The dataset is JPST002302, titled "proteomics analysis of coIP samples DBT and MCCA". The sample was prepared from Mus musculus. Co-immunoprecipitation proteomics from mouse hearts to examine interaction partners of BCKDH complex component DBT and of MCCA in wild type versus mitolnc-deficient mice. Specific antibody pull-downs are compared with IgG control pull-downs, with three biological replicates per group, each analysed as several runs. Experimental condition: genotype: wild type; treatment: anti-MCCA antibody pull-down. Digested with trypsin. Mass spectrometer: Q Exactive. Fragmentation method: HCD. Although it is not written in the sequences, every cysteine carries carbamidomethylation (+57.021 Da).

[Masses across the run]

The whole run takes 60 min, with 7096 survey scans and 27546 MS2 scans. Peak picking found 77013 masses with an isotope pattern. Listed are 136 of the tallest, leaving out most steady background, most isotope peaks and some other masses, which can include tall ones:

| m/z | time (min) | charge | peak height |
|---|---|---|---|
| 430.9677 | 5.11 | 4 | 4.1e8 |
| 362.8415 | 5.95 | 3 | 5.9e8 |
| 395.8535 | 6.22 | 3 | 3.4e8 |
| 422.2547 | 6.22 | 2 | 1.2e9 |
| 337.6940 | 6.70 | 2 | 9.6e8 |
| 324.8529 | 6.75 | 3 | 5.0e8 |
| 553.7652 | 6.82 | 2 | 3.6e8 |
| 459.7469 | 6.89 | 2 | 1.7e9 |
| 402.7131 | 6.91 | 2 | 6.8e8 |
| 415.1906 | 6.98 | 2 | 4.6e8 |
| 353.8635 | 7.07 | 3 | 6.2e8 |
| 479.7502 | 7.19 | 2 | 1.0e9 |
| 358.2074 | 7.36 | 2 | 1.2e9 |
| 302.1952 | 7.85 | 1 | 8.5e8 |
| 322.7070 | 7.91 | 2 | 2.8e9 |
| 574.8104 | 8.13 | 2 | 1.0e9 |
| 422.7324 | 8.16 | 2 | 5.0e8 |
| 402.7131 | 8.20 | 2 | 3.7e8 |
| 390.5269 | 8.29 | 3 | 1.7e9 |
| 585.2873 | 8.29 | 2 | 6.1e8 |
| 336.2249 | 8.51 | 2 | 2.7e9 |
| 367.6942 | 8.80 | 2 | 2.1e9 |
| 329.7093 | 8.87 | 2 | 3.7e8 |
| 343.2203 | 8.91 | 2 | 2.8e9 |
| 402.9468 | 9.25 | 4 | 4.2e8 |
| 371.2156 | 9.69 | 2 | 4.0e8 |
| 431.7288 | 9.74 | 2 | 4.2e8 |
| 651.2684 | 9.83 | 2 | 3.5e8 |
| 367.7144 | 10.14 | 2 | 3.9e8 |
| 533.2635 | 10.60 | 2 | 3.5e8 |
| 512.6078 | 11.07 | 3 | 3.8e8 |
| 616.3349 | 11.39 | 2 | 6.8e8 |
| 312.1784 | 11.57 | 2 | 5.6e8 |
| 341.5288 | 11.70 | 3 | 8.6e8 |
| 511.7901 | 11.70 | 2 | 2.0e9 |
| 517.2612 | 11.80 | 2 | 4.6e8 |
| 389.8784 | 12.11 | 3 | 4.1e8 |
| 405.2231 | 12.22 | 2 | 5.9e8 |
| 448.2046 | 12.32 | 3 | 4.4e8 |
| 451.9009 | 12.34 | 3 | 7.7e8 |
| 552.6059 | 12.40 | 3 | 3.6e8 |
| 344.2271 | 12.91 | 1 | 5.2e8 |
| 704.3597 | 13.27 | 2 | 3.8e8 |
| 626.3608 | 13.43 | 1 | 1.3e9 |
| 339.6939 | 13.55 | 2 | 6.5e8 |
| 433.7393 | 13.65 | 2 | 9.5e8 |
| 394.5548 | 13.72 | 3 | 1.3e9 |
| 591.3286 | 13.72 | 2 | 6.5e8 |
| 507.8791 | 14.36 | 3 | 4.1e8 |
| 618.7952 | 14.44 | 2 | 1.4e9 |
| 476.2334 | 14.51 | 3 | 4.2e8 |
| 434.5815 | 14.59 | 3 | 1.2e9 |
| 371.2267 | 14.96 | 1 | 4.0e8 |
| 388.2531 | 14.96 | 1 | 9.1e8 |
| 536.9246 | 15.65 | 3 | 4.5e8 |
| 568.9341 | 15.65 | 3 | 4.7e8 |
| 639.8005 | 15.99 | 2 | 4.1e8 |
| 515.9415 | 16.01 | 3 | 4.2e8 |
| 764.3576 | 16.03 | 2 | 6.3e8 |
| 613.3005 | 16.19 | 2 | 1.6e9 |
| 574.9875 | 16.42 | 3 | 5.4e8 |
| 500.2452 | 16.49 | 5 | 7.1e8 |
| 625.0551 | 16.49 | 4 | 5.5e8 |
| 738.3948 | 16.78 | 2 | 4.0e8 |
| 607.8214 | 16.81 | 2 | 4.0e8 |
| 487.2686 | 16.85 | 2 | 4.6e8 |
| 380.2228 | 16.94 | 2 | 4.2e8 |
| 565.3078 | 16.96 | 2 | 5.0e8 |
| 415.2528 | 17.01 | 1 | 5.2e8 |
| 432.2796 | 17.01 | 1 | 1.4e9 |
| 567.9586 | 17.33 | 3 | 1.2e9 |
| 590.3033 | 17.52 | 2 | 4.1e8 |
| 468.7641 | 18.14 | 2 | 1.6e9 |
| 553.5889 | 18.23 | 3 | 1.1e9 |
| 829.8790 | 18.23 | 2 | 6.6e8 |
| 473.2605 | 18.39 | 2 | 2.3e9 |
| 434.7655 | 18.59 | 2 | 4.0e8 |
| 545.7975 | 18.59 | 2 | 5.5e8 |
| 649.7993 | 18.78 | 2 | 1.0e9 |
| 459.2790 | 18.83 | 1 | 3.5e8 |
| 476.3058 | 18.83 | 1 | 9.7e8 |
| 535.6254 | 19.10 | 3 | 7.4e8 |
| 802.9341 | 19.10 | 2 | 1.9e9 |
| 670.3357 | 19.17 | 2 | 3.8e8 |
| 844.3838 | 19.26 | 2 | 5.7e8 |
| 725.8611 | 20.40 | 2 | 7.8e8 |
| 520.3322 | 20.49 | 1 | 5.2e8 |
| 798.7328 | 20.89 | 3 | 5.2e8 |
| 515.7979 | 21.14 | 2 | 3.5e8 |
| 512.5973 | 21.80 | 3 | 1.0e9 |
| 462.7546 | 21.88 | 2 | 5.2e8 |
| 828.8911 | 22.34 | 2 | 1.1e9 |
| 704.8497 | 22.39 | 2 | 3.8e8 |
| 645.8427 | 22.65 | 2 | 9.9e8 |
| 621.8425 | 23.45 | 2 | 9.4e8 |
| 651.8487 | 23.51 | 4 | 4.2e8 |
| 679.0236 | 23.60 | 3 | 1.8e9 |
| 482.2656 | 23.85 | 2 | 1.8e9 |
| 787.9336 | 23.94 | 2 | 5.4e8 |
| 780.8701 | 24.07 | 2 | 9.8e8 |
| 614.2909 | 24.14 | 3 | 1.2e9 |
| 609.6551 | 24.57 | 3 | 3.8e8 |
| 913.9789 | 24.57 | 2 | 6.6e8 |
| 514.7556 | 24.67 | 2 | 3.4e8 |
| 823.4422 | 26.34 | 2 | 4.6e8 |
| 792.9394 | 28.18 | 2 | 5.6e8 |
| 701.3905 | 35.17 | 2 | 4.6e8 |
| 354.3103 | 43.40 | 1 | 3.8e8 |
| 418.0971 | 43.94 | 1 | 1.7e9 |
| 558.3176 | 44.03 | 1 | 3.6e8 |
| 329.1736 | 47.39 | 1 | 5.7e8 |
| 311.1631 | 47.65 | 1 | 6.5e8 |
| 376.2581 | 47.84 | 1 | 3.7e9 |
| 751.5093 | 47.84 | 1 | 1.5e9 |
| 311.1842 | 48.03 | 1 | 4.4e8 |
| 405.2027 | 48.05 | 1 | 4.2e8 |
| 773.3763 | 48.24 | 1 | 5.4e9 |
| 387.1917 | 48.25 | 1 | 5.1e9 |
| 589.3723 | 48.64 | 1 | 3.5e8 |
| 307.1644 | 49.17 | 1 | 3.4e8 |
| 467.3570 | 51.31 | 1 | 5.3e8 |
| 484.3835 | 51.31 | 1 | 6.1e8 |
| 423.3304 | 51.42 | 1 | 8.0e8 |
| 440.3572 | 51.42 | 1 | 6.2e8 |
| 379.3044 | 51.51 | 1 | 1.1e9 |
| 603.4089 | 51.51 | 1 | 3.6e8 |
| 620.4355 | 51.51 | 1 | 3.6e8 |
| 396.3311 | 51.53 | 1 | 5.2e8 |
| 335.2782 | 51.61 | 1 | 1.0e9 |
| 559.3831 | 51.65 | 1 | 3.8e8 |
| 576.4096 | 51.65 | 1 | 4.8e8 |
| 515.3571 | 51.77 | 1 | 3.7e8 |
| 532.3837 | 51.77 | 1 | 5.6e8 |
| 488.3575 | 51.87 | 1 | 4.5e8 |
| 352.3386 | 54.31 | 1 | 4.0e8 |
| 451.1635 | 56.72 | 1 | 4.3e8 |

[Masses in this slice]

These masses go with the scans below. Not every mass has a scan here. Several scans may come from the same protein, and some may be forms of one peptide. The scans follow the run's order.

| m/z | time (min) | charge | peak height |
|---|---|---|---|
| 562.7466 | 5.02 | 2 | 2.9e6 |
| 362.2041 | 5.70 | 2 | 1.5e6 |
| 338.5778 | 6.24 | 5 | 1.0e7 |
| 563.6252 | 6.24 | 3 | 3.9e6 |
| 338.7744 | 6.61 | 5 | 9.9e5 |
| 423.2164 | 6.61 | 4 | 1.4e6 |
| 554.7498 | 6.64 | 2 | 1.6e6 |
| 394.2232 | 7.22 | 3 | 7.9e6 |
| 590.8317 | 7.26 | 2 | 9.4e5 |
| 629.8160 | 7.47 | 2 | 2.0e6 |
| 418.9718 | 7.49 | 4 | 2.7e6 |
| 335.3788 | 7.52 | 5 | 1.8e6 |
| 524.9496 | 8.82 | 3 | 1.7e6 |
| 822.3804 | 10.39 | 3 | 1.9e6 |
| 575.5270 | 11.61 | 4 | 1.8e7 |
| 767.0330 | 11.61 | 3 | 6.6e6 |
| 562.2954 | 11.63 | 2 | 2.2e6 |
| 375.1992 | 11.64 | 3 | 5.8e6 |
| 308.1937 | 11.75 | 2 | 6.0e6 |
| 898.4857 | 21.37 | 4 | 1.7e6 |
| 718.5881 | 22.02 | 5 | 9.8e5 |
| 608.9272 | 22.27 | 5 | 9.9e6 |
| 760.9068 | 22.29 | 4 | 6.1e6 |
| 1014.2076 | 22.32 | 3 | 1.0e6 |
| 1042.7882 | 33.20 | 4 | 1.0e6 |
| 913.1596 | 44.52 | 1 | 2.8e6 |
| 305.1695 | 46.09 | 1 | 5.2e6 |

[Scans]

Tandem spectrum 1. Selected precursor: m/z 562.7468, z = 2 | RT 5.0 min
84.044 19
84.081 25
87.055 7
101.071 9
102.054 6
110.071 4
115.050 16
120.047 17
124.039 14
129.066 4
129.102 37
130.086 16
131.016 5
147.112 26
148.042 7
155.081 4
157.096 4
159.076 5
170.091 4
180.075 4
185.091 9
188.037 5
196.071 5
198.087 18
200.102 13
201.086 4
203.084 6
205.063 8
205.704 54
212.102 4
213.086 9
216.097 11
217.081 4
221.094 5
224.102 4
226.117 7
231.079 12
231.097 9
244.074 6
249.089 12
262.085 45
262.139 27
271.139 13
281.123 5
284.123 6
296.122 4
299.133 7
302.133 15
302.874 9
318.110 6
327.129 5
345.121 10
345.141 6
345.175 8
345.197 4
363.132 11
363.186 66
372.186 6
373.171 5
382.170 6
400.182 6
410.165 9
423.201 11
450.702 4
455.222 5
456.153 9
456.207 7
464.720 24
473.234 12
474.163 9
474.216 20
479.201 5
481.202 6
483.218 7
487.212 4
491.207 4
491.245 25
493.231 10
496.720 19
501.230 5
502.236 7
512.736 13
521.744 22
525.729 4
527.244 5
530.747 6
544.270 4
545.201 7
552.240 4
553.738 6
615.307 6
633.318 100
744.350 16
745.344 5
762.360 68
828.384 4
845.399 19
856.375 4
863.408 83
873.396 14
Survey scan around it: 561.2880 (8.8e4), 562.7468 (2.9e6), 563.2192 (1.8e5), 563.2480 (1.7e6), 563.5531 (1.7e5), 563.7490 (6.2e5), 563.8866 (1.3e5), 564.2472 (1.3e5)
Labelled peaks:
* 147.112 = y1 +K
* 262.139 = y2 +D
* 363.186 = y3 +T
* 491.245 = y4 +Q
* 633.318 = y6 +AA
* 762.360 = y7 +E
* 863.408 = y8 +T
* 115.050 = b2 +GG
* 262.085 = b3 +M(+15.99)
* 363.132 = b4 +T
* 129.102 = y1-H2O
* 130.086 = y1-NH3
* 345.175 = y3-H2O
* 473.234 = y4-H2O
* 474.216 = y4-NH3
* 544.270 = y5-H2O
* 615.307 = y6-H2O
* 744.350 = y7-H2O
* 373.171 = y7-NH3++
* 845.399 = y8-H2O
* 423.201 = y8-H2O++
* 496.720 = y9-H2O++
* 198.087 = b3-CH4SO
* 244.074 = b3-H2O
* 299.133 = b4-CH4SO
* 345.121 = b4-H2O
* 474.163 = b5-H2O
* 545.201 = b6-H2O
* 87.055 = a2
* 530.747 = precursor-CH4SO++
* 553.738 = precursor-H2O++
* 200.102 = internal-AQ
* 201.086 = internal-EA
* 205.063 = internal-GM(+15.99)
* 213.086 = internal-TE-H2O
* 217.081 = internal-TD
* 221.094 = internal-M(+15.99)T-CO
* 231.079 = internal-M(+15.99)T-H2O
* 231.097 = internal-TE
* 249.089 = internal-M(+15.99)T
* 271.139 = internal-AAQ
* 284.123 = internal-TEA-H2O
* 302.133 = internal-TEA
* 327.129 = internal-QTD-H2O
* 345.141 = internal-QTD
* 372.186 = internal-AAQT
* 400.182 = internal-EAAQ
* 84.044 = immonium E-H2O
* 84.081 = immonium K-NH3
* 101.071 = immonium Q
* 102.054 = immonium E
Best candidate: GGM(+15.99)TEAAQTDK
Reliability: high, 99%

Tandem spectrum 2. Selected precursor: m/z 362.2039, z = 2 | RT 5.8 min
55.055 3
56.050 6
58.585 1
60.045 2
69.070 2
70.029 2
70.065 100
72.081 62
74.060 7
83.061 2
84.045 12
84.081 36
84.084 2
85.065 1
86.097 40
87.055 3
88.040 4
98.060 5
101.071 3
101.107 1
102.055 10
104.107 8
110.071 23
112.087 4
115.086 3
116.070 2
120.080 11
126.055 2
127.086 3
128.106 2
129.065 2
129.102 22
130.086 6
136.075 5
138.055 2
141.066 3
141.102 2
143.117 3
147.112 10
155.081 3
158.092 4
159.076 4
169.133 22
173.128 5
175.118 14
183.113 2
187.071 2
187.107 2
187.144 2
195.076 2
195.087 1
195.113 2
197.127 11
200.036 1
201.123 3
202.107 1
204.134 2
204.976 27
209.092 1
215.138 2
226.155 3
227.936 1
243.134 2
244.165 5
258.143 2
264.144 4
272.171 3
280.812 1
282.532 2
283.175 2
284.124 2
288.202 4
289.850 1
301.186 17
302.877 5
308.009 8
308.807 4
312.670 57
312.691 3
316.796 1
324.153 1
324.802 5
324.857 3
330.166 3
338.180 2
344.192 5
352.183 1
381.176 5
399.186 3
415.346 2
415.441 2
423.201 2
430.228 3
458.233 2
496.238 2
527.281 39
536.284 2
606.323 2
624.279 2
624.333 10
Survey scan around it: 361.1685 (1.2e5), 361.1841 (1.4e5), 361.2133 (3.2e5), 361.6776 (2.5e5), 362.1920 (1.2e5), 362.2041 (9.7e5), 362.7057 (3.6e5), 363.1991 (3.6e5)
Labelled peaks:
* 147.112 = y1 +K
* 244.165 = y2 +P
* 301.186 = y3 +G
* 430.228 = y4 +E
* 527.281 = y5 +P
* 264.144 = y5++
* 624.333 = y6 +P
* 312.670 = y6++
* 197.127 = b2 +VP
* 129.102 = y1-H2O
* 130.086 = y1-NH3
* 226.155 = y2-H2O
* 283.175 = y3-H2O
* 606.323 = y6-H2O
* 169.133 = a2
* 127.086 = internal-GP-CO
* 155.081 = internal-GP
* 159.076 = internal-EG-CO
* 187.071 = internal-EG
* 195.113 = internal-PP
* 284.124 = internal-PEG
* 324.153 = internal-PPE
* 381.176 = internal-PPEG
* 70.065 = immonium P
* 72.081 = immonium V
* 84.045 = immonium E-H2O
* 84.081 = immonium K-NH3
* 101.107 = immonium K
* 102.055 = immonium E
Best candidate: VPPEGPK
Reliability: high, 99%

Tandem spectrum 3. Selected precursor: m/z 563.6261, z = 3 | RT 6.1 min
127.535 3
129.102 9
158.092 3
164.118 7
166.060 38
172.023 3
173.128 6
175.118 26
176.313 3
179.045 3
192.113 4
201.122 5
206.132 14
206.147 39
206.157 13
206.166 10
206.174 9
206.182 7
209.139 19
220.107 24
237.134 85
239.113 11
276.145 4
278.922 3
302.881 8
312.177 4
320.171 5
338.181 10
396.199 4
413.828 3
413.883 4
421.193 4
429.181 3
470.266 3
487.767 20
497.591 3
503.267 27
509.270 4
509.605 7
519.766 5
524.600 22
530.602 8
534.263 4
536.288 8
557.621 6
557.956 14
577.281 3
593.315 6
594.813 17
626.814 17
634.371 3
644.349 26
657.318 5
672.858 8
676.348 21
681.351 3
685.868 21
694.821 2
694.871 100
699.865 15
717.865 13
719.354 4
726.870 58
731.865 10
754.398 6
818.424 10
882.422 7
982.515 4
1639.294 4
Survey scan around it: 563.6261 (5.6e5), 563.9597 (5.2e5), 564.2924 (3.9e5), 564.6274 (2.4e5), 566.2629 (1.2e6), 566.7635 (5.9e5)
Labelled peaks:
* 175.118 = y1 +R
* 312.177 = y2 +H
* 657.318 = y5 +PM(+15.99)T
* 882.422 = y7 +PQ
* 519.766 = y8++ +R
* 577.281 = y9++ +D
* 626.814 = y10++ +V
* 676.348 = y11++ +V
* 726.870 = y12++ +T
* 530.602 = y13+++ +H
* 237.134 = b2 +VH
* 338.181 = b3 +T
* 158.092 = y1-NH3
* 396.199 = y3-NH3
* 593.315 = y5-CH4SO
* 818.424 = y7-CH4SO
* 487.767 = y8-CH4SO++
* 594.813 = y10-CH4SO++
* 644.349 = y11-CH4SO++
* 694.871 = y12-CH4SO++
* 717.865 = y12-H2O++
* 320.171 = b3-H2O
* 209.139 = a2
* 557.621 = precursor-H2O+++
Best candidate: VHTVVDRPQPM(+15.99)THR
Reliability: high, 99%

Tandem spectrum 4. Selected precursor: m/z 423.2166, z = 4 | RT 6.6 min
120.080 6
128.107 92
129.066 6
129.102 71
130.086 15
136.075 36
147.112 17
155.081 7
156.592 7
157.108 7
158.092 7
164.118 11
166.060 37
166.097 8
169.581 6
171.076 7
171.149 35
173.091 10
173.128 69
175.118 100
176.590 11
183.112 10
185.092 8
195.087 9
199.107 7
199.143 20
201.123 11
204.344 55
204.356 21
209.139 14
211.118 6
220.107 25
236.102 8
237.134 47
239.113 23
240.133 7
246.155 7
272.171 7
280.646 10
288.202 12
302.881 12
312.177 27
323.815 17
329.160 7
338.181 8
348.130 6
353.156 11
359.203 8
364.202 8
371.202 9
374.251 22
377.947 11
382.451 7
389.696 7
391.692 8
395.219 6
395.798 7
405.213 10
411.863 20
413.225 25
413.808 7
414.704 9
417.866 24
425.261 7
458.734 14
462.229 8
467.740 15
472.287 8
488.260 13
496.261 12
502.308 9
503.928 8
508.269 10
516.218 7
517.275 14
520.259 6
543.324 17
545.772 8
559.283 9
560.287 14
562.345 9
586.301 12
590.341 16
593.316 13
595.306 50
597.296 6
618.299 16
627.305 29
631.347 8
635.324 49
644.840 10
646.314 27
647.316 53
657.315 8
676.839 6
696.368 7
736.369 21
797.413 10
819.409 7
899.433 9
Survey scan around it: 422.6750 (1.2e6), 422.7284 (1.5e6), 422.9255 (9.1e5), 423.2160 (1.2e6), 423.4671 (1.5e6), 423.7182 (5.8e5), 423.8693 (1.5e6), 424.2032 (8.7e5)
Compared with scan 3, the neutral mass is about 0.98 Da heavier. The peaks in common include scan 3's b2, b3, y1, y2 and y5. Shifted by that mass, divided by the ion's charge: scan 3's y8++ to 520.259, y10++ to 627.305, y11++ to 676.839.
Labelled peaks:
* 175.118 = y1 +R
* 312.177 = y2 +H
* 156.592 = y2++
* 413.225 = y3 +T
* 657.315 = y5 +PM(+15.99)
* 329.160 = y5++
* 520.259 = y8++ +RPQ(+0.98)
* 627.305 = y10++ +VD
* 676.839 = y11++ +V
* 237.134 = b2 +VH
* 338.181 = b3 +T
* 517.275 = b9++
* 157.108 = y1-H2O
* 158.092 = y1-NH3
* 496.261 = y4-CH4SO
* 593.316 = y5-CH4SO
* 819.409 = y7-CH4SO
* 488.260 = y8-CH4SO++
* 595.306 = y10-CH4SO++
* 618.299 = y10-H2O++
* 644.840 = y11-CH4SO++
* 508.269 = b9-H2O++
* 209.139 = a2
Best candidate: VHTVVDRPQ(+0.98)PM(+15.99)THR
Reliability: fairly high, 95%

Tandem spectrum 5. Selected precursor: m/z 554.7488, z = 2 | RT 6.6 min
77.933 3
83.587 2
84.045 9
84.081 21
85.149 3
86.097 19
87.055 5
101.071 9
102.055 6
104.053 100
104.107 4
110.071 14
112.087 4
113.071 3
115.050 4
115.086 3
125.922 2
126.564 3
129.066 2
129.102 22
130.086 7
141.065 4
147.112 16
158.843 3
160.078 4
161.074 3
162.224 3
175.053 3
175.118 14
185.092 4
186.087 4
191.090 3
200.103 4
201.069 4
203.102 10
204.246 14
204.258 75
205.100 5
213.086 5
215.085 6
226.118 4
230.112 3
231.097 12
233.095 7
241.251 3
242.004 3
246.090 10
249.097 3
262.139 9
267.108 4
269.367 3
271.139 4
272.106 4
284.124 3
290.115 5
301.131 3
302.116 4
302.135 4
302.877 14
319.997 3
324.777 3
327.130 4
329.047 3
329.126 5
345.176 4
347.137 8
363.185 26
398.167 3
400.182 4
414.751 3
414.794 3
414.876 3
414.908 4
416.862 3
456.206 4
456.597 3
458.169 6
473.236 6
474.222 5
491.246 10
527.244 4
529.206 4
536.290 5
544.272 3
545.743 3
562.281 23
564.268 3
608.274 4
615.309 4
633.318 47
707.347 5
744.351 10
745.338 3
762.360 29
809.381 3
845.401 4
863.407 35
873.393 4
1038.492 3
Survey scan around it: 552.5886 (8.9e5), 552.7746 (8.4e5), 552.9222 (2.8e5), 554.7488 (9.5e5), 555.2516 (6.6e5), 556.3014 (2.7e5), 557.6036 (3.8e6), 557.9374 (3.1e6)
Compared with scan 1, the neutral mass is about 16.00 Da lighter. The peaks in common include scan 1's b2, y1, y2, y3, y4, y6, y7 and y8. Moved by the same mass: that scan's b3 to 246.090, b4 to 347.137.
Labelled peaks:
* 147.112 = y1 +K
* 262.139 = y2 +D
* 363.185 = y3 +T
* 491.246 = y4 +Q
* 562.281 = y5 +A
* 633.318 = y6 +A
* 762.360 = y7 +E
* 863.407 = y8 +T
* 115.050 = b2 +GG
* 246.090 = b3 +M
* 347.137 = b4 +T
* 129.102 = y1-H2O
* 130.086 = y1-NH3
* 345.176 = y3-H2O
* 473.236 = y4-H2O
* 474.222 = y4-NH3
* 544.272 = y5-H2O
* 615.309 = y6-H2O
* 744.351 = y7-H2O
* 745.338 = y7-NH3
* 845.401 = y8-H2O
* 329.126 = b4-H2O
* 458.169 = b5-H2O
* 529.206 = b6-H2O
* 87.055 = a2
* 545.743 = precursor-H2O++
* 200.103 = internal-AQ
* 203.102 = internal-TE-CO
* 205.100 = internal-MT-CO
* 213.086 = internal-TE-H2O
* 215.085 = internal-MT-H2O
* 230.112 = internal-QT
* 231.097 = internal-TE
* 233.095 = internal-MT
* 271.139 = internal-AAQ
* 272.106 = internal-GMT-H2O
* 284.124 = internal-TEA-H2O
* 290.115 = internal-GMT
* 302.135 = internal-TEA
* 400.182 = internal-EAAQ
* 84.045 = immonium E-H2O
* 84.081 = immonium K-NH3
* 101.071 = immonium Q
* 102.055 = immonium E
* 104.053 = immonium M
Best candidate: GGMTEAAQTDK
Reliability: high, 99%

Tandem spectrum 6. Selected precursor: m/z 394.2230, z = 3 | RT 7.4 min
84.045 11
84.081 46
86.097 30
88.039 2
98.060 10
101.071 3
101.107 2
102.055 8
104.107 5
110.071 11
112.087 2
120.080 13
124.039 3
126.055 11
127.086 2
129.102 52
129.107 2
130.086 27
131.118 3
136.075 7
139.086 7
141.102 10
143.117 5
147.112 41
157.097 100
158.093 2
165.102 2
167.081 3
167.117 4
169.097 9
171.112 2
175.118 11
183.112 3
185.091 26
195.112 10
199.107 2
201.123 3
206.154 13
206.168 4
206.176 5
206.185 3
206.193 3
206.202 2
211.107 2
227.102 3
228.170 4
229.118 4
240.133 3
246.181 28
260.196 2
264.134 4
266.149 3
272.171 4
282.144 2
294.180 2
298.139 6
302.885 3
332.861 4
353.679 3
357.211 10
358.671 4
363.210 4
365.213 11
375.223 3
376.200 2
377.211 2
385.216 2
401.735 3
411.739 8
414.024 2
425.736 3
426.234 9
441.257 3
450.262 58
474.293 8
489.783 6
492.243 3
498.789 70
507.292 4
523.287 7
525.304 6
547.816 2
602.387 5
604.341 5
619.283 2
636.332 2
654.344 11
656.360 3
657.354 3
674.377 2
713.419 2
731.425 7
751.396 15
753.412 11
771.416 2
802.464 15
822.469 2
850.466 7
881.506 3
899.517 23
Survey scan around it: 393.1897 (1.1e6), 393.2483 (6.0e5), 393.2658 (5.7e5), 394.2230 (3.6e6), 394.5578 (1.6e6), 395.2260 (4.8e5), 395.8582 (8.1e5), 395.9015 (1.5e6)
Labelled peaks:
* 147.112 = y1 +K
* 246.181 = y2 +V
* 375.223 = y3 +E
* 474.293 = y4 +V
* 602.387 = y5 +K
* 731.425 = y6 +E
* 802.464 = y7 +A
* 401.735 = y7++
* 899.517 = y8 +P
* 450.262 = y8++
* 498.789 = y9++ +P
* 332.861 = y9+++
* 365.213 = y10+++ +P
* 185.091 = b2 +SP
* 282.144 = b3 +P
* 129.102 = y1-H2O
* 130.086 = y1-NH3
* 228.170 = y2-H2O
* 357.211 = y3-H2O
* 713.419 = y6-H2O
* 881.506 = y8-H2O
* 441.257 = y8-H2O++
* 489.783 = y9-H2O++
* 167.081 = b2-H2O
* 264.134 = b3-H2O
* 157.097 = a2
* 141.102 = internal-PA-CO
* 167.117 = internal-PP-CO
* 169.097 = internal-PA
* 195.112 = internal-PP
* 201.123 = internal-VE-CO
* 211.107 = internal-VE-H2O
* 229.118 = internal-VE
* 266.149 = internal-PPA
* 298.139 = internal-PAE
* 426.234 = internal-PAEK
* 492.243 = internal-PPPAE
* 523.287 = internal-PPAEK
* 525.304 = internal-PAEKV
* 654.344 = internal-PAEKVE
* 84.045 = immonium E-H2O
* 84.081 = immonium K-NH3
* 101.107 = immonium K
* 102.055 = immonium E
Best candidate: SPPPAEKVEVK
Reliability: high, 99%

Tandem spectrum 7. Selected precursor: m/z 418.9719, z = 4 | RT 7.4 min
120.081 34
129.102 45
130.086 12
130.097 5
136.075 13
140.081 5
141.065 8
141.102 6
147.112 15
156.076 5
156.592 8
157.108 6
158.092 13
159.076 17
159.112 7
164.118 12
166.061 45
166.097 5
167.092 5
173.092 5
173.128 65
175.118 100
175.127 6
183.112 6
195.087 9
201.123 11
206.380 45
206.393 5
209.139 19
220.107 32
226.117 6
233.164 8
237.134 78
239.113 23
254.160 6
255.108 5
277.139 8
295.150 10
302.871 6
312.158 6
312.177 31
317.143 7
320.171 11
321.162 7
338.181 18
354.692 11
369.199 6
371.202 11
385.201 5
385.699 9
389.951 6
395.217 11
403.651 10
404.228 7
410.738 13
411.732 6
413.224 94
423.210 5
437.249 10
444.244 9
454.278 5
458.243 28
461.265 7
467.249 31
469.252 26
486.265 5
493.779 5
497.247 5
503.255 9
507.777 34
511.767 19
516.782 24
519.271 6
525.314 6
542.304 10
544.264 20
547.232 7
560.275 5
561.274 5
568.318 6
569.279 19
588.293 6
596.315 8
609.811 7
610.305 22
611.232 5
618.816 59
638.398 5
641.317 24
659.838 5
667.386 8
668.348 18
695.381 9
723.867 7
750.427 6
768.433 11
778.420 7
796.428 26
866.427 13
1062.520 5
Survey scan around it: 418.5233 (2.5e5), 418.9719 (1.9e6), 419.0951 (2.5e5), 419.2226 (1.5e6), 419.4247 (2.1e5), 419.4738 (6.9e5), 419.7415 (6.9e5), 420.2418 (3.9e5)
Against scan 3, the neutral mass is about 16.00 Da lighter. Shared peaks include scan 3's b2, b3, y1 and y2. Shifted by that mass, divided by the ion's charge: scan 3's y5 to 641.317, y7 to 866.427, y8++ to 511.767, y9++ to 569.279, y10++ to 618.816.
Labelled peaks:
* 175.118 = y1 +R
* 312.177 = y2 +H
* 156.592 = y2++
* 413.224 = y3 +T
* 544.264 = y4 +M
* 641.317 = y5 +P
* 321.162 = y5++
* 866.427 = y7 +PQ
* 511.767 = y8++ +R
* 569.279 = y9++ +D
* 618.816 = y10++ +V
* 668.348 = y11++ +V
* 237.134 = b2 +VH
* 338.181 = b3 +T
* 437.249 = b4 +V
* 404.228 = b7++ +VDR
* 516.782 = b9++ +PQ
* 157.108 = y1-H2O
* 158.092 = y1-NH3
* 295.150 = y2-NH3
* 395.217 = y3-H2O
* 312.158 = y5-H2O++
* 503.255 = y8-NH3++
* 560.275 = y9-H2O++
* 609.811 = y10-H2O++
* 610.305 = y10-NH3++
* 659.838 = y11-NH3++
* 320.171 = b3-H2O
* 444.244 = b8-NH3++
* 507.777 = b9-H2O++
* 209.139 = a2
* 173.128 = internal-TV-CO
* 183.112 = internal-TV-H2O
* 201.123 = internal-TV
* 226.117 = internal-PQ
* 239.113 = internal-HT
* 254.160 = internal-RP
* 371.202 = internal-VDR
* 497.247 = internal-DRPQ
Best candidate: VHTVVDRPQPMTHR
Reliability: high, 99%

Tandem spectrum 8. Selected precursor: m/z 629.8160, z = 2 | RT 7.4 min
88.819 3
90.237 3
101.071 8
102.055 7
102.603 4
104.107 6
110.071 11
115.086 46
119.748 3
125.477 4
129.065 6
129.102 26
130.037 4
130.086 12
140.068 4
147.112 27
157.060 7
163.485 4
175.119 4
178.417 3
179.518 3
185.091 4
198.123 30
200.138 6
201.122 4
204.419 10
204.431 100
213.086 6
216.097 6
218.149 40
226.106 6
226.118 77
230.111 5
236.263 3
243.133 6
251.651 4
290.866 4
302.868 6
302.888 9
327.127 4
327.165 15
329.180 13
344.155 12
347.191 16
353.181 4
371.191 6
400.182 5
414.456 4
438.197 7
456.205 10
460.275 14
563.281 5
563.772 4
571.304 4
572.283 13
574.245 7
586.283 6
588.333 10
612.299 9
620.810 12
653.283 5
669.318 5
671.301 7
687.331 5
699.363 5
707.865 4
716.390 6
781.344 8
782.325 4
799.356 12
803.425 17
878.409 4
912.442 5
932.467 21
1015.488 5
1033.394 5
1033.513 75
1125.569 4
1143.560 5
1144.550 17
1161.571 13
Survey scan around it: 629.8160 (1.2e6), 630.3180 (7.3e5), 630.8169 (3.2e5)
Labelled peaks:
* 147.112 = y1 +K
* 218.149 = y2 +A
* 347.191 = y3 +E
* 460.275 = y4 +L
* 588.333 = y5 +Q
* 716.390 = y6 +Q
* 803.425 = y7 +S
* 932.467 = y8 +E
* 1033.513 = y9 +T
* 1161.571 = y10 +Q
* 226.118 = b2 +PQ
* 327.165 = b3 +T
* 456.205 = b4 +E
* 671.301 = b6 +SQ
* 799.356 = b7 +Q
* 912.442 = b8 +L
* 129.102 = y1-H2O
* 130.086 = y1-NH3
* 200.138 = y2-H2O
* 201.122 = y2-NH3
* 329.180 = y3-H2O
* 571.304 = y5-NH3
* 699.363 = y6-NH3
* 1143.560 = y10-H2O
* 1144.550 = y10-NH3
* 572.283 = y10-H2O++
* 438.197 = b4-H2O
* 653.283 = b6-H2O
* 781.344 = b7-H2O
* 782.325 = b7-NH3
* 198.123 = a2
* 620.810 = precursor-H2O++
* 216.097 = internal-SQ
* 230.111 = internal-QT
* 243.133 = internal-LE
* 344.155 = internal-SQQ
* 353.181 = internal-QLE-H2O
* 371.191 = internal-QLE
* 101.071 = immonium Q
* 102.055 = immonium E
Best candidate: PQTESQQLEAK
Reliability: high, 99%

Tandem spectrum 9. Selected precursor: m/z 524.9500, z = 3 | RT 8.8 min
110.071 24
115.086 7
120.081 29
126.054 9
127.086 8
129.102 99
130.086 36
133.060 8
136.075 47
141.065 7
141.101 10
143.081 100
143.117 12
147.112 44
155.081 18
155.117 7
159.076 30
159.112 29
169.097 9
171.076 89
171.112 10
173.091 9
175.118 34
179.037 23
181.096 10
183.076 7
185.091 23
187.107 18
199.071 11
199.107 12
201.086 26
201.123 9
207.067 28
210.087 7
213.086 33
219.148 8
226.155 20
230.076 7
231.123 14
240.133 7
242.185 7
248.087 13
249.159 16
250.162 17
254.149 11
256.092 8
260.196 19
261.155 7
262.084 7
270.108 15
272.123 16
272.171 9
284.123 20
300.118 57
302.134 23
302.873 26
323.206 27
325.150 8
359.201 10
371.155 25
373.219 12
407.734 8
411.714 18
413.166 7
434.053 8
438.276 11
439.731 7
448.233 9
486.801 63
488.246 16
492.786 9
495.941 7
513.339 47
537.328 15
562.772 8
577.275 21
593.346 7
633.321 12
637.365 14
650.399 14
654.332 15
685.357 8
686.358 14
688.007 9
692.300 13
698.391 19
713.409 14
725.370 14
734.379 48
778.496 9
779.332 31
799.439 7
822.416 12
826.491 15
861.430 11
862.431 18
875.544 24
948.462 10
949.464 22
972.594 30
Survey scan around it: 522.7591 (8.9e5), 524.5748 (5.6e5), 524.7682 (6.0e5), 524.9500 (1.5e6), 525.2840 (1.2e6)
Labelled peaks:
* 147.112 = y1 +K
* 260.196 = y2 +L
* 513.339 = y5 +PGV
* 650.399 = y6 +H
* 778.496 = y7 +K
* 875.544 = y8 +P
* 438.276 = y8++
* 972.594 = y9 +P
* 486.801 = y9++
* 537.328 = y10++ +T
* 637.365 = y12++ +AE
* 171.076 = b2 +(+26.02)-SG
* 300.118 = b3 +E
* 371.155 = b4 +A
* 129.102 = y1-H2O
* 130.086 = y1-NH3
* 242.185 = y2-H2O
* 143.081 = a2
* 272.123 = a3
* 254.149 = internal-PGV
* 284.123 = internal-AET-H2O
* 302.134 = internal-AET
* 323.206 = internal-PPK
* 110.071 = immonium H
Best candidate: (+26.02)-SGEAETPPKHPGVLK
Reliability: fairly high, 90%

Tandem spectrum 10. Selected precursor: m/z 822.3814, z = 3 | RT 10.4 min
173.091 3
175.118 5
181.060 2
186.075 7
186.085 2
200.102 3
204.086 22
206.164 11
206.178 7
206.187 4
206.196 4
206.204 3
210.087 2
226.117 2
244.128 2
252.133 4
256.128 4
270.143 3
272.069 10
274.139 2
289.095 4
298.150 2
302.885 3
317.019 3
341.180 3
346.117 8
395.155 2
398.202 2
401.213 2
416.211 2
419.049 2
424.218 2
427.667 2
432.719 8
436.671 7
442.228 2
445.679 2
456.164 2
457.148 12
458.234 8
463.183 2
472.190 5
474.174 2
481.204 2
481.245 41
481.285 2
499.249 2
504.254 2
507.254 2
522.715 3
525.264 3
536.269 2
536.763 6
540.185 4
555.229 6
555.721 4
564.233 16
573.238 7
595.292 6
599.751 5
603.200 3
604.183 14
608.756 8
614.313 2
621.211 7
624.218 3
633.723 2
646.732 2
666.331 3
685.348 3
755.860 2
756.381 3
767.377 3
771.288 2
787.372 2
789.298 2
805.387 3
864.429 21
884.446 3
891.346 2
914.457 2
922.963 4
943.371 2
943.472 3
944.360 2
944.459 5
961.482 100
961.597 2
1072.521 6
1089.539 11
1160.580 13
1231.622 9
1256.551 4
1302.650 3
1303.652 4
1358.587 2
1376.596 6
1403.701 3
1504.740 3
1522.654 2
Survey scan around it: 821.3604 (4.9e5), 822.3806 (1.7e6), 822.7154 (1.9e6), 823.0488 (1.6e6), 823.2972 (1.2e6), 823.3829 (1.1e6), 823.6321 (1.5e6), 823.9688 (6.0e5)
Labelled peaks:
* 175.118 = y1 +R
* 401.213 = y3 +PE
* 458.234 = y4 +G
* 595.292 = y5 +H
* 298.150 = y5++
* 666.331 = y6 +A
* 767.377 = y7 +T
* 864.429 = y8 +P
* 432.719 = y8++
* 961.482 = y9 +P
* 481.245 = y9++
* 1089.539 = y10 +Q
* 1160.580 = y11 +A
* 1231.622 = y12 +A
* 1302.650 = y13 +A
* 1403.701 = y14 +T
* 1504.740 = y15 +T
* 922.963 = y19++
* 289.095 = b2 +QC
* 346.117 = b3 +G
* 474.174 = b4 +Q
* 621.211 = b5 +M(+15.99)
* 789.298 = b7 +PA
* 1376.596 = b14
* 943.472 = y9-H2O
* 944.459 = y9-NH3
* 1072.521 = y10-NH3
* 536.269 = y10-H2O++
* 536.763 = y10-NH3++
* 914.457 = y19-NH3++
* 272.069 = b2-NH3
* 456.164 = b4-H2O
* 457.148 = b4-NH3
* 603.200 = b5-H2O
* 604.183 = b5-NH3
* 771.288 = b7-H2O
* 943.371 = b9-H2O
* 944.360 = b9-NH3
* 1358.587 = b14-H2O
* 173.091 = internal-AT
* 186.085 = internal-GQ
* 200.102 = internal-AQ
* 226.117 = internal-QP
* 244.128 = internal-ATA
* 252.133 = internal-PAT-H2O
* 256.128 = internal-TAT-H2O
* 270.143 = internal-PAT
* 274.139 = internal-TAT
* 341.180 = internal-PATA
* 424.218 = internal-QPPT
* 442.228 = internal-PATAT
* 504.254 = internal-PPTAH
* 1303.652 = y13 M+1
Best candidate: QCGQM(+15.99)PATATTAAAQPPTAHGPER
Reliability: high, 99%

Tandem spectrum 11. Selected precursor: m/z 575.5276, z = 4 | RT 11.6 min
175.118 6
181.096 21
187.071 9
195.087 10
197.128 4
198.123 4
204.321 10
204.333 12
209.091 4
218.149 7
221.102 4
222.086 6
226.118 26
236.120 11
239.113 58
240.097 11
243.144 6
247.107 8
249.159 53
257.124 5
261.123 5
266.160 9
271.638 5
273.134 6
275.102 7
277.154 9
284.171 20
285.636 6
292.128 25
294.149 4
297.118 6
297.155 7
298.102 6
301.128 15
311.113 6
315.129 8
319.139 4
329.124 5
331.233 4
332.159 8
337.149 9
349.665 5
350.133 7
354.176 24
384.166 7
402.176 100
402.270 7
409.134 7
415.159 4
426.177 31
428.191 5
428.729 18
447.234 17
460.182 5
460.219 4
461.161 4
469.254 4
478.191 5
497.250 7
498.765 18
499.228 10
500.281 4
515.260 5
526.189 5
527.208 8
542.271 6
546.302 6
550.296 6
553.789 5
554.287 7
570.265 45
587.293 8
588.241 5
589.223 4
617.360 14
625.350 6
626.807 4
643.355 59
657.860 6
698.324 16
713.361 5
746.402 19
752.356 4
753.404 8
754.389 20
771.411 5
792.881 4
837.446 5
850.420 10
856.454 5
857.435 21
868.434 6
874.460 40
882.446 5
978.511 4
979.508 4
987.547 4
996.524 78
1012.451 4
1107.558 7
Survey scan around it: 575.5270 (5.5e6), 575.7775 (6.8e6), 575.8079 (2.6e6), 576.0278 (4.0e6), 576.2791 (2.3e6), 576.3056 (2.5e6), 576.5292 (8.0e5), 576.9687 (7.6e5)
Labelled peaks:
* 284.171 = y2 +HK
* 447.234 = y3 +Y
* 546.302 = y4 +V
* 643.355 = y5 +P
* 771.411 = y6 +Q
* 996.524 = y8 +PQ
* 498.765 = y8++
* 239.113 = b2 +TH
* 402.176 = b3 +Y
* 499.228 = b4 +P
* 570.265 = b5 +A
* 285.636 = b5++
* 698.324 = b6 +Q
* 349.665 = b6++
* 1012.451 = b9 +QGE
* 266.160 = y2-H2O
* 754.389 = y6-NH3
* 882.446 = y7-NH3
* 1107.558 = y9-NH3
* 554.287 = y9-NH3++
* 792.881 = y13-NH3++
* 221.102 = b2-H2O
* 384.166 = b3-H2O
* 542.271 = a5
* 187.071 = internal-GE
* 197.128 = internal-PV
* 198.123 = internal-QP-CO
* 226.118 = internal-QP
* 257.124 = internal-QQ
* 261.123 = internal-YP
* 273.134 = internal-HY-CO
* 292.128 = internal-YQ
* 297.118 = internal-QGE-H2O
* 297.155 = internal-PAQ
* 301.128 = internal-HY
* 315.129 = internal-QGE
* 332.159 = internal-YPA
* 350.133 = internal-GEY
* 354.176 = internal-QPQ
* 460.219 = internal-YPAQ
* 478.191 = internal-QGEY
* 497.250 = internal-PVYH
* 550.296 = internal-PQQPV
* 713.361 = internal-PQQPVY
Best candidate: THYPAQQGEYQPQQPVYHK
Reliability: high, 99%

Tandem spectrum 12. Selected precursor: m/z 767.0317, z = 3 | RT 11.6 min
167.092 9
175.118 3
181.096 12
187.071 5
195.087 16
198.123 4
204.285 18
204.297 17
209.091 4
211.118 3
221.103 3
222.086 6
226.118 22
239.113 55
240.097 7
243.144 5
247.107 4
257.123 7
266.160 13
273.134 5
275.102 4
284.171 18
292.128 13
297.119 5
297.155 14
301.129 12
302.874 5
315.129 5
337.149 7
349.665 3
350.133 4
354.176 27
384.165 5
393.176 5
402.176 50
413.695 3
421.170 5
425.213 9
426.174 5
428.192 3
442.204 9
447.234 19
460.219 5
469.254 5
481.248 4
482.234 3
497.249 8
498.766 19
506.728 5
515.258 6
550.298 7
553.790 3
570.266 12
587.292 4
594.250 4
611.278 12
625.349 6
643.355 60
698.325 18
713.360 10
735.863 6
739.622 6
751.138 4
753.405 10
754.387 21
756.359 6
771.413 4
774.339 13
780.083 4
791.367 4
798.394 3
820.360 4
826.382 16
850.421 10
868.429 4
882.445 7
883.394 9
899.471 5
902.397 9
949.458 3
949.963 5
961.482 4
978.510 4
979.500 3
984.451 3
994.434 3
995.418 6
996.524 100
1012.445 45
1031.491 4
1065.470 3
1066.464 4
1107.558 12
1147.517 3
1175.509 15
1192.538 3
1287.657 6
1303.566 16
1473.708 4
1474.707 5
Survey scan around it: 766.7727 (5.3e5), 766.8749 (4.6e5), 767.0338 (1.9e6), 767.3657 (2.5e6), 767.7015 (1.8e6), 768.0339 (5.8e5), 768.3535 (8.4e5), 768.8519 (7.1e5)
Same neutral mass as scan 11, in a different charge state and at about the same time. Shared peaks include that scan's b6++, b9, y2, y3, y5, y6, y8 and y8++.
Labelled peaks:
* 284.171 = y2 +HK
* 447.234 = y3 +Y
* 643.355 = y5 +PV
* 771.413 = y6 +Q
* 899.471 = y7 +Q
* 996.524 = y8 +P
* 498.766 = y8++
* 1473.708 = y12
* 949.458 = y16++
* 239.113 = b2 +TH
* 402.176 = b3 +Y
* 570.266 = b5 +PA
* 698.325 = b6 +Q
* 349.665 = b6++
* 826.382 = b7 +Q
* 413.695 = b7++
* 442.204 = b8++ +G
* 1012.445 = b9 +E
* 506.728 = b9++
* 1175.509 = b10 +Y
* 1303.566 = b11 +Q
* 266.160 = y2-H2O
* 754.387 = y6-NH3
* 882.445 = y7-NH3
* 979.500 = y8-NH3
* 1107.558 = y9-NH3
* 221.103 = b2-H2O
* 384.165 = b3-H2O
* 994.434 = b9-H2O
* 995.418 = b9-NH3
* 820.360 = b14-NH3++
* 211.118 = a2
* 984.451 = a9
* 1147.517 = a10
* 187.071 = internal-GE
* 198.123 = internal-QP-CO
* 226.118 = internal-QP
* 257.123 = internal-QQ
* 273.134 = internal-HY-CO
* 292.128 = internal-YQ
* 297.119 = internal-QGE-H2O
* 297.155 = internal-PAQ
* 301.129 = internal-HY
* 315.129 = internal-QGE
* 350.133 = internal-GEY
* 354.176 = internal-QPQ
* 421.170 = internal-EYQ
* 425.213 = internal-PAQQ
* 460.219 = internal-YPAQ
* 482.234 = internal-QPQQ
* 497.249 = internal-PVYH
* 550.298 = internal-PQQPV
* 611.278 = internal-PAQQGE
* 713.360 = internal-PQQPVY
* 949.963 = y16++ M+1
* 1474.707 = y12 M+1
Best candidate: THYPAQQGEYQPQQPVYHK
Reliability: high, 99%

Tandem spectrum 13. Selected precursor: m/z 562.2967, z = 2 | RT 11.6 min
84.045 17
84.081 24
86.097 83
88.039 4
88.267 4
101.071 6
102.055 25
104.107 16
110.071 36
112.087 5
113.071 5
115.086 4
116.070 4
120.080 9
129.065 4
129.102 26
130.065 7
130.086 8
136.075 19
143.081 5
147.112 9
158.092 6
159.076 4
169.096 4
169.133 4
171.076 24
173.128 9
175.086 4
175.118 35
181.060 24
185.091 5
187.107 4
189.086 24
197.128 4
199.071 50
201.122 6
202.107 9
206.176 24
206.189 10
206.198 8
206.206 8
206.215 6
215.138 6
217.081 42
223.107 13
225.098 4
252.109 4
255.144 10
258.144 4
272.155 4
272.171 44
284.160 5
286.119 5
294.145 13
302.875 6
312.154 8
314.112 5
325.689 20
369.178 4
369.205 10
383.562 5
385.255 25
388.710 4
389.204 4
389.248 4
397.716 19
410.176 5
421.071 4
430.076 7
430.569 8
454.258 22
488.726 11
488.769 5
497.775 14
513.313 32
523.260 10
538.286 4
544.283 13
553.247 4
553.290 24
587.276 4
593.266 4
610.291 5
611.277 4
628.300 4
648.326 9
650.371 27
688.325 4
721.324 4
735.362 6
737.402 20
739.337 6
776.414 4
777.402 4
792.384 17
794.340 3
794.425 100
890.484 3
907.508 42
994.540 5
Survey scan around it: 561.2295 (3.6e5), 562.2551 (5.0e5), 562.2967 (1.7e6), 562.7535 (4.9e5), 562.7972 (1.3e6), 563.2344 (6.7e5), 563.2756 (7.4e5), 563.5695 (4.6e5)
Labelled peaks:
* 175.118 = y1 +R
* 272.171 = y2 +P
* 385.255 = y3 +L
* 513.313 = y4 +Q
* 650.371 = y5 +H
* 325.689 = y5++
* 737.402 = y6 +S
* 369.205 = y6++
* 794.425 = y7 +G
* 397.716 = y7++
* 907.508 = y8 +L
* 454.258 = y8++
* 994.540 = y9 +S
* 497.775 = y9++
* 217.081 = b2 +(+42.01)-SS
* 611.277 = b6
* 739.337 = b7 +Q
* 158.092 = y1-NH3
* 255.144 = y2-NH3
* 776.414 = y7-H2O
* 777.402 = y7-NH3
* 388.710 = y7-H2O++
* 389.204 = y7-NH3++
* 890.484 = y8-NH3
* 488.769 = y9-H2O++
* 199.071 = b2-H2O
* 312.154 = b3-H2O
* 369.178 = b4-H2O
* 593.266 = b6-H2O
* 721.324 = b7-H2O
* 102.055 = a1
* 189.086 = a2
* 553.290 = precursor-H2O++
* 173.128 = internal-SL-CO
* 201.122 = internal-SL
* 225.098 = internal-SH
* 258.144 = internal-SLG
* 410.176 = internal-GSHQ
* 84.045 = immonium Q-NH3
* 86.097 = immonium L/I
* 101.071 = immonium Q
* 110.071 = immonium H
* 112.087 = immonium R-NH3
Best candidate: (+42.01)-SSLGSHQLPR
Reliability: fairly high, 90%

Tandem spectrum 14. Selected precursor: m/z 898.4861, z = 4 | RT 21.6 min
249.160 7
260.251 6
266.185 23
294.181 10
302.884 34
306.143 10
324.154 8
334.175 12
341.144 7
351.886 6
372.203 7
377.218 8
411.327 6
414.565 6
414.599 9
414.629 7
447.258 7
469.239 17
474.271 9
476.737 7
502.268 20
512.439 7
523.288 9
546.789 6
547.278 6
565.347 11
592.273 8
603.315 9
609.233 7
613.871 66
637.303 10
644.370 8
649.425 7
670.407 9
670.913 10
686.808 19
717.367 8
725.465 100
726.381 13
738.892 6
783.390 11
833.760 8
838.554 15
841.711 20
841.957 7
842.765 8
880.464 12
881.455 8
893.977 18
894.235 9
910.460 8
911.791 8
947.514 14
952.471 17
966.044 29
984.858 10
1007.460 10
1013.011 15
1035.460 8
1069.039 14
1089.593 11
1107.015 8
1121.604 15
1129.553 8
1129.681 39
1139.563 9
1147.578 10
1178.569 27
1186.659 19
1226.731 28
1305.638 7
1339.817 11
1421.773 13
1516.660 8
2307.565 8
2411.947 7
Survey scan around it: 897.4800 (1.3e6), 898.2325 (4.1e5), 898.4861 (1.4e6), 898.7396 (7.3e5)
Labelled peaks:
* 725.465 = y6
* 838.554 = y7 +I
* 1129.681 = y10 +PGH
* 565.347 = y10++
* 1226.731 = y11 +P
* 613.871 = y11++
* 1339.817 = y12 +L
* 670.407 = y12++
* 966.044 = y19++
* 644.370 = y19+++
* 1186.659 = y23++
* 947.514 = y27+++
* 1121.604 = y32+++
* 324.154 = b3 +EPP
* 306.143 = b3-H2O
* 502.268 = b5-H2O
* 603.315 = b6-H2O
* 294.181 = internal-PPV
* 341.144 = internal-PEN
* 469.239 = internal-PENK
* 523.288 = internal-PPVTQ
* 670.913 = y12++ M+1
Best candidate: EPPPVTQPENKPESKPGPAGPDLPPGHIPIQVIR via the M+2 peak
Reliability: fairly high, 85%

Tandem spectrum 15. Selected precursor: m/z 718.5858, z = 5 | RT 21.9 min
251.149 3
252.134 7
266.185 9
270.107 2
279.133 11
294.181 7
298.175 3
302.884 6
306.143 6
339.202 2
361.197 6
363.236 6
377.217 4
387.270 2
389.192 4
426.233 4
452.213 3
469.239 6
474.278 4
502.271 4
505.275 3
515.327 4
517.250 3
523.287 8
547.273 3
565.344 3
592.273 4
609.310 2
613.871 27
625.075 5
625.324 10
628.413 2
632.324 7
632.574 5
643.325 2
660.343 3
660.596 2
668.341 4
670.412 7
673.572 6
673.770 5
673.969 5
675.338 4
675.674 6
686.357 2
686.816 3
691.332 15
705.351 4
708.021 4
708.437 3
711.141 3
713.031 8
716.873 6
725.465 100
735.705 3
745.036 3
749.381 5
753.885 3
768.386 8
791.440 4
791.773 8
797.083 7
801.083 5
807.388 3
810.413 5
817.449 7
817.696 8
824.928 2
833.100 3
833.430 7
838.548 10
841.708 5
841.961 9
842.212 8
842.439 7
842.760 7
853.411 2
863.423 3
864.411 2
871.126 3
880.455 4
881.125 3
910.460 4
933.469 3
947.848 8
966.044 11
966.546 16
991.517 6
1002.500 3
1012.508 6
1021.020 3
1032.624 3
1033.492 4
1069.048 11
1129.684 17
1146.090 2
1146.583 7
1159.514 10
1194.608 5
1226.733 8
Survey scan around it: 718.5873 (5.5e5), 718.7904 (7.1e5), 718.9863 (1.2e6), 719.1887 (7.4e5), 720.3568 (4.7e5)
Labelled peaks:
* 387.270 = y3 +VIR
* 515.327 = y4 +Q
* 628.413 = y5 +I
* 725.465 = y6 +P
* 363.236 = y6++
* 838.548 = y7 +I
* 1032.624 = y9 +GH
* 1129.684 = y10 +P
* 565.344 = y10++
* 1226.733 = y11 +P
* 613.871 = y11++
* 670.412 = y12++ +L
* 966.044 = y19++
* 791.440 = y23+++
* 749.381 = b7
* 609.310 = b11++
* 708.437 = y6-NH3
* 306.143 = b3-H2O
* 252.134 = internal-PGP
* 270.107 = internal-GPD
* 294.181 = internal-PPV
* 298.175 = internal-PVT
* 339.202 = internal-PIQ
* 389.192 = internal-PPGH
* 426.233 = internal-PVTQ
* 469.239 = internal-PENK
* 523.287 = internal-PPVTQ
* 791.773 = y23+++ M+1
* 966.546 = y19++ M+1
Best candidate: EPPPVTQPENKPESKPGPAGPDLPPGHIPIQVIR
Reliability: fairly high, 90%

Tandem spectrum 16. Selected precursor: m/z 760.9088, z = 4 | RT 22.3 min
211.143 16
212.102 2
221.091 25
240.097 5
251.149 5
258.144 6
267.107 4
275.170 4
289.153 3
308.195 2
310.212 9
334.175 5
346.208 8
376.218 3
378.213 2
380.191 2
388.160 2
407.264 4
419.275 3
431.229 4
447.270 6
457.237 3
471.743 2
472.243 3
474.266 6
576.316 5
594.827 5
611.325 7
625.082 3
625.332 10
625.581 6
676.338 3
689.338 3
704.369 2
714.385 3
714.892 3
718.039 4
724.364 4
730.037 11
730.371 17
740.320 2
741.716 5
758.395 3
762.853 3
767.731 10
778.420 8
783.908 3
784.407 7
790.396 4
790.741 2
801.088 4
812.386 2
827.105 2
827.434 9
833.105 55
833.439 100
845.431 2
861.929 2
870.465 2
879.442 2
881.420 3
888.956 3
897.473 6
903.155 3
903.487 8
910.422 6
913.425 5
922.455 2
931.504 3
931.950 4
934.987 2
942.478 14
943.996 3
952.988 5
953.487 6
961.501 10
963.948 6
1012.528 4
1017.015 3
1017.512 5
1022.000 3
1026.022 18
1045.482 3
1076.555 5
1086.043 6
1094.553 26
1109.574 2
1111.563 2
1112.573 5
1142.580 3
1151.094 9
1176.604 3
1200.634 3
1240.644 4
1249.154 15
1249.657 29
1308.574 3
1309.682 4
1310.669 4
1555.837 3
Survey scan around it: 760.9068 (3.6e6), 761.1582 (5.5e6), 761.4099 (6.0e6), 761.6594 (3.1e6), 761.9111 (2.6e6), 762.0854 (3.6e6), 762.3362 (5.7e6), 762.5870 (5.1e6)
Labelled peaks:
* 275.170 = y2 +QK
* 346.208 = y3 +A
* 474.266 = y4 +Q
* 611.325 = y5 +H
* 758.395 = y6 +F
* 845.431 = y7 +S
* 942.478 = y8 +P
* 471.743 = y8++
* 783.908 = y14++
* 897.473 = y16++ +NI
* 961.501 = y17++ +Q
* 1026.022 = y18++ +E
* 1094.553 = y19++ +H
* 730.037 = y19+++
* 1151.094 = y20++ +I
* 767.731 = y20+++
* 1200.634 = y21++ +V
* 1249.154 = y22++ +P
* 833.105 = y22+++
* 903.155 = y24+++ +PI
* 221.091 = b2 +GY
* 334.175 = b3 +I
* 431.229 = b4 +P
* 258.144 = y2-NH3
* 457.237 = y4-NH3
* 888.956 = y16-NH3++
* 952.988 = y17-NH3++
* 1017.015 = y18-H2O++
* 1017.512 = y18-NH3++
* 1086.043 = y19-NH3++
* 1142.580 = y20-NH3++
* 1240.644 = y22-NH3++
* 211.143 = internal-IP
* 251.149 = internal-IH
* 267.107 = internal-HE
* 308.195 = internal-PIP
* 310.212 = internal-IPV
* 380.191 = internal-IHE
* 407.264 = internal-PIPV
* 447.270 = internal-PVIH
* 576.316 = internal-PVIHE
* 704.369 = internal-PVIHEQ
* 472.243 = y8++ M+1
* 730.371 = y19+++ M+1
* 833.439 = y22+++ M+1
* 903.487 = y24+++ M+1
* 953.487 = y17-NH3++ M+1
* 1249.657 = y22++ M+1
Best candidate: GYIPIPVIHEQNITRPAAQPSFHQAQK
Reliability: high, 99%

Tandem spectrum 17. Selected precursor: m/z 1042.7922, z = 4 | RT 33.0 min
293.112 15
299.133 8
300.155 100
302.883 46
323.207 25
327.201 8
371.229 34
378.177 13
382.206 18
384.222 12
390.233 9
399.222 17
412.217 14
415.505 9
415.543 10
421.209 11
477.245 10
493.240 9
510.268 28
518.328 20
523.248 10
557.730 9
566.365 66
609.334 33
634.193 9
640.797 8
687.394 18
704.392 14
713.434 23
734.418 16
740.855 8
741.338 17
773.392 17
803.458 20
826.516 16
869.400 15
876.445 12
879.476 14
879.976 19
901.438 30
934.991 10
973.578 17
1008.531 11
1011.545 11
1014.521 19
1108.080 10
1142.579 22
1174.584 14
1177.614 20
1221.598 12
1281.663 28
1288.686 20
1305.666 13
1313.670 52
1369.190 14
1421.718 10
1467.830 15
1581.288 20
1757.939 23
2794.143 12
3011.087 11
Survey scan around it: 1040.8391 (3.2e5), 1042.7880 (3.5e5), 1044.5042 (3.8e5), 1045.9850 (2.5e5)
Labelled peaks:
* 390.233 = y3 +DKK
* 518.328 = y4 +K
* 704.392 = y6 +AD
* 803.458 = y7 +V
* 1177.614 = y11
* 1757.939 = y16
* 879.476 = y16++
* 1313.670 = y24++
* 300.155 = b3 +AID
* 399.222 = b4 +V
* 934.991 = y17-NH3++
* 1281.663 = y24-CH4SO++
* 1369.190 = y25-NH3++
* 371.229 = a4
* 299.133 = internal-PSN
* 327.201 = internal-VQV
* 382.206 = internal-VPGQ
* 412.217 = internal-PSNL
* 510.268 = internal-PGQVQ
* 609.334 = internal-PGQVQV
* 879.976 = y16++ M+1
Best candidate: AIDVPGQVQVYELQPSNLEAEQPLQEIM(+15.99)GAVVADKDKK via the M+2 peak
Reliability: low, 60%
Runners-up: AIDVPGQ(+0.98)VQVYELQPSNLEAEQPLQEIM(+15.99)GAVVADKDKK via the M+1 peak - very low, 15%; AIDVPGQVQ(+0.98)VYELQPSNLEAEQPLQEIM(+15.99)GAVVADKDKK via the M+1 peak - very low, 15%
The 1 Da shift has two readings: isotope or deamidation.

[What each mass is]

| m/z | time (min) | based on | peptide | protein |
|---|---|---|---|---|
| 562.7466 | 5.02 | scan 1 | GGM(+15.99)TEAAQTDK | Bag3 |
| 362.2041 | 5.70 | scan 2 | VPPEGPK | Bag3 |
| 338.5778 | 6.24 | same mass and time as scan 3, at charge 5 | VHTVVDRPQPM(+15.99)THR | Bag3 |
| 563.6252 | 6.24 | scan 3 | VHTVVDRPQPM(+15.99)THR | Bag3 |
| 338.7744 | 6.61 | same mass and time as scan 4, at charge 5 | VHTVVDRPQ(+0.98)PM(+15.99)THR | Bag3 |
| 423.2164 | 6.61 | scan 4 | VHTVVDRPQ(+0.98)PM(+15.99)THR | Bag3 |
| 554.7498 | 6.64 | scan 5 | GGMTEAAQTDK | Bag3 |
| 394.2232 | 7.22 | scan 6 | SPPPAEKVEVK | Bag3 |
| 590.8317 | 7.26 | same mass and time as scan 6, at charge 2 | SPPPAEKVEVK | Bag3 |
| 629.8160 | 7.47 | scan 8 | PQTESQQLEAK | Bag3 |
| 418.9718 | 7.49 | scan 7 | VHTVVDRPQPMTHR | Bag3 |
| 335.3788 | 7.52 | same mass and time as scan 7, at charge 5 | VHTVVDRPQPMTHR | Bag3 |
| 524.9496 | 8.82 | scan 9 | (+26.02)-SGEAETPPKHPGVLK | Bag3 |
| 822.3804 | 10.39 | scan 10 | QCGQM(+15.99)PATATTAAAQPPTAHGPER | Bag3 |
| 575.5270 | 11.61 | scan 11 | THYPAQQGEYQPQQPVYHK | Bag3 |
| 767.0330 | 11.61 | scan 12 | THYPAQQGEYQPQQPVYHK | Bag3 |
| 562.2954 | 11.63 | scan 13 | (+42.01)-SSLGSHQLPR | Bag3 |
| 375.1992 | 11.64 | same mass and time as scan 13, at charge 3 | (+42.01)-SSLGSHQLPR | Bag3 |
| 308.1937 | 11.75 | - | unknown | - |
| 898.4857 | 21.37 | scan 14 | EPPPVTQPENKPESKPGPAGPDLPPGHIPIQVIR via the M+2 peak | Bag3 |
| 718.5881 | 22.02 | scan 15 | EPPPVTQPENKPESKPGPAGPDLPPGHIPIQVIR | Bag3 |
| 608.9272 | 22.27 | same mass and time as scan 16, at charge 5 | GYIPIPVIHEQNITRPAAQPSFHQAQK | Bag3 |
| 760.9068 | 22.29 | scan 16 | GYIPIPVIHEQNITRPAAQPSFHQAQK | Bag3 |
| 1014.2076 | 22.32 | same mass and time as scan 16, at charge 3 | GYIPIPVIHEQNITRPAAQPSFHQAQK | Bag3 |
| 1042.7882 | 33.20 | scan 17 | AIDVPGQVQVYELQPSNLEAEQPLQEIM(+15.99)GAVVADKDKK via the M+2 peak (uncertain) | Bag3 |
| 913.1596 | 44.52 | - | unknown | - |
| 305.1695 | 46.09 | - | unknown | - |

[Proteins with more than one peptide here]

- Scans 1, 2, 3, 4, 5, 6, 7, 8, 9, 10, 11, 12, 13, 14, 15, 16 and 17: 12 peptides of BAG family molecular chaperone regulator 3 (Bag3, Q9JLV1). These scans cover residues 56-62, 142-176, 200-255, 301-348, 360-370, 415-429, 503-540 and 547-557 of its 577 residues.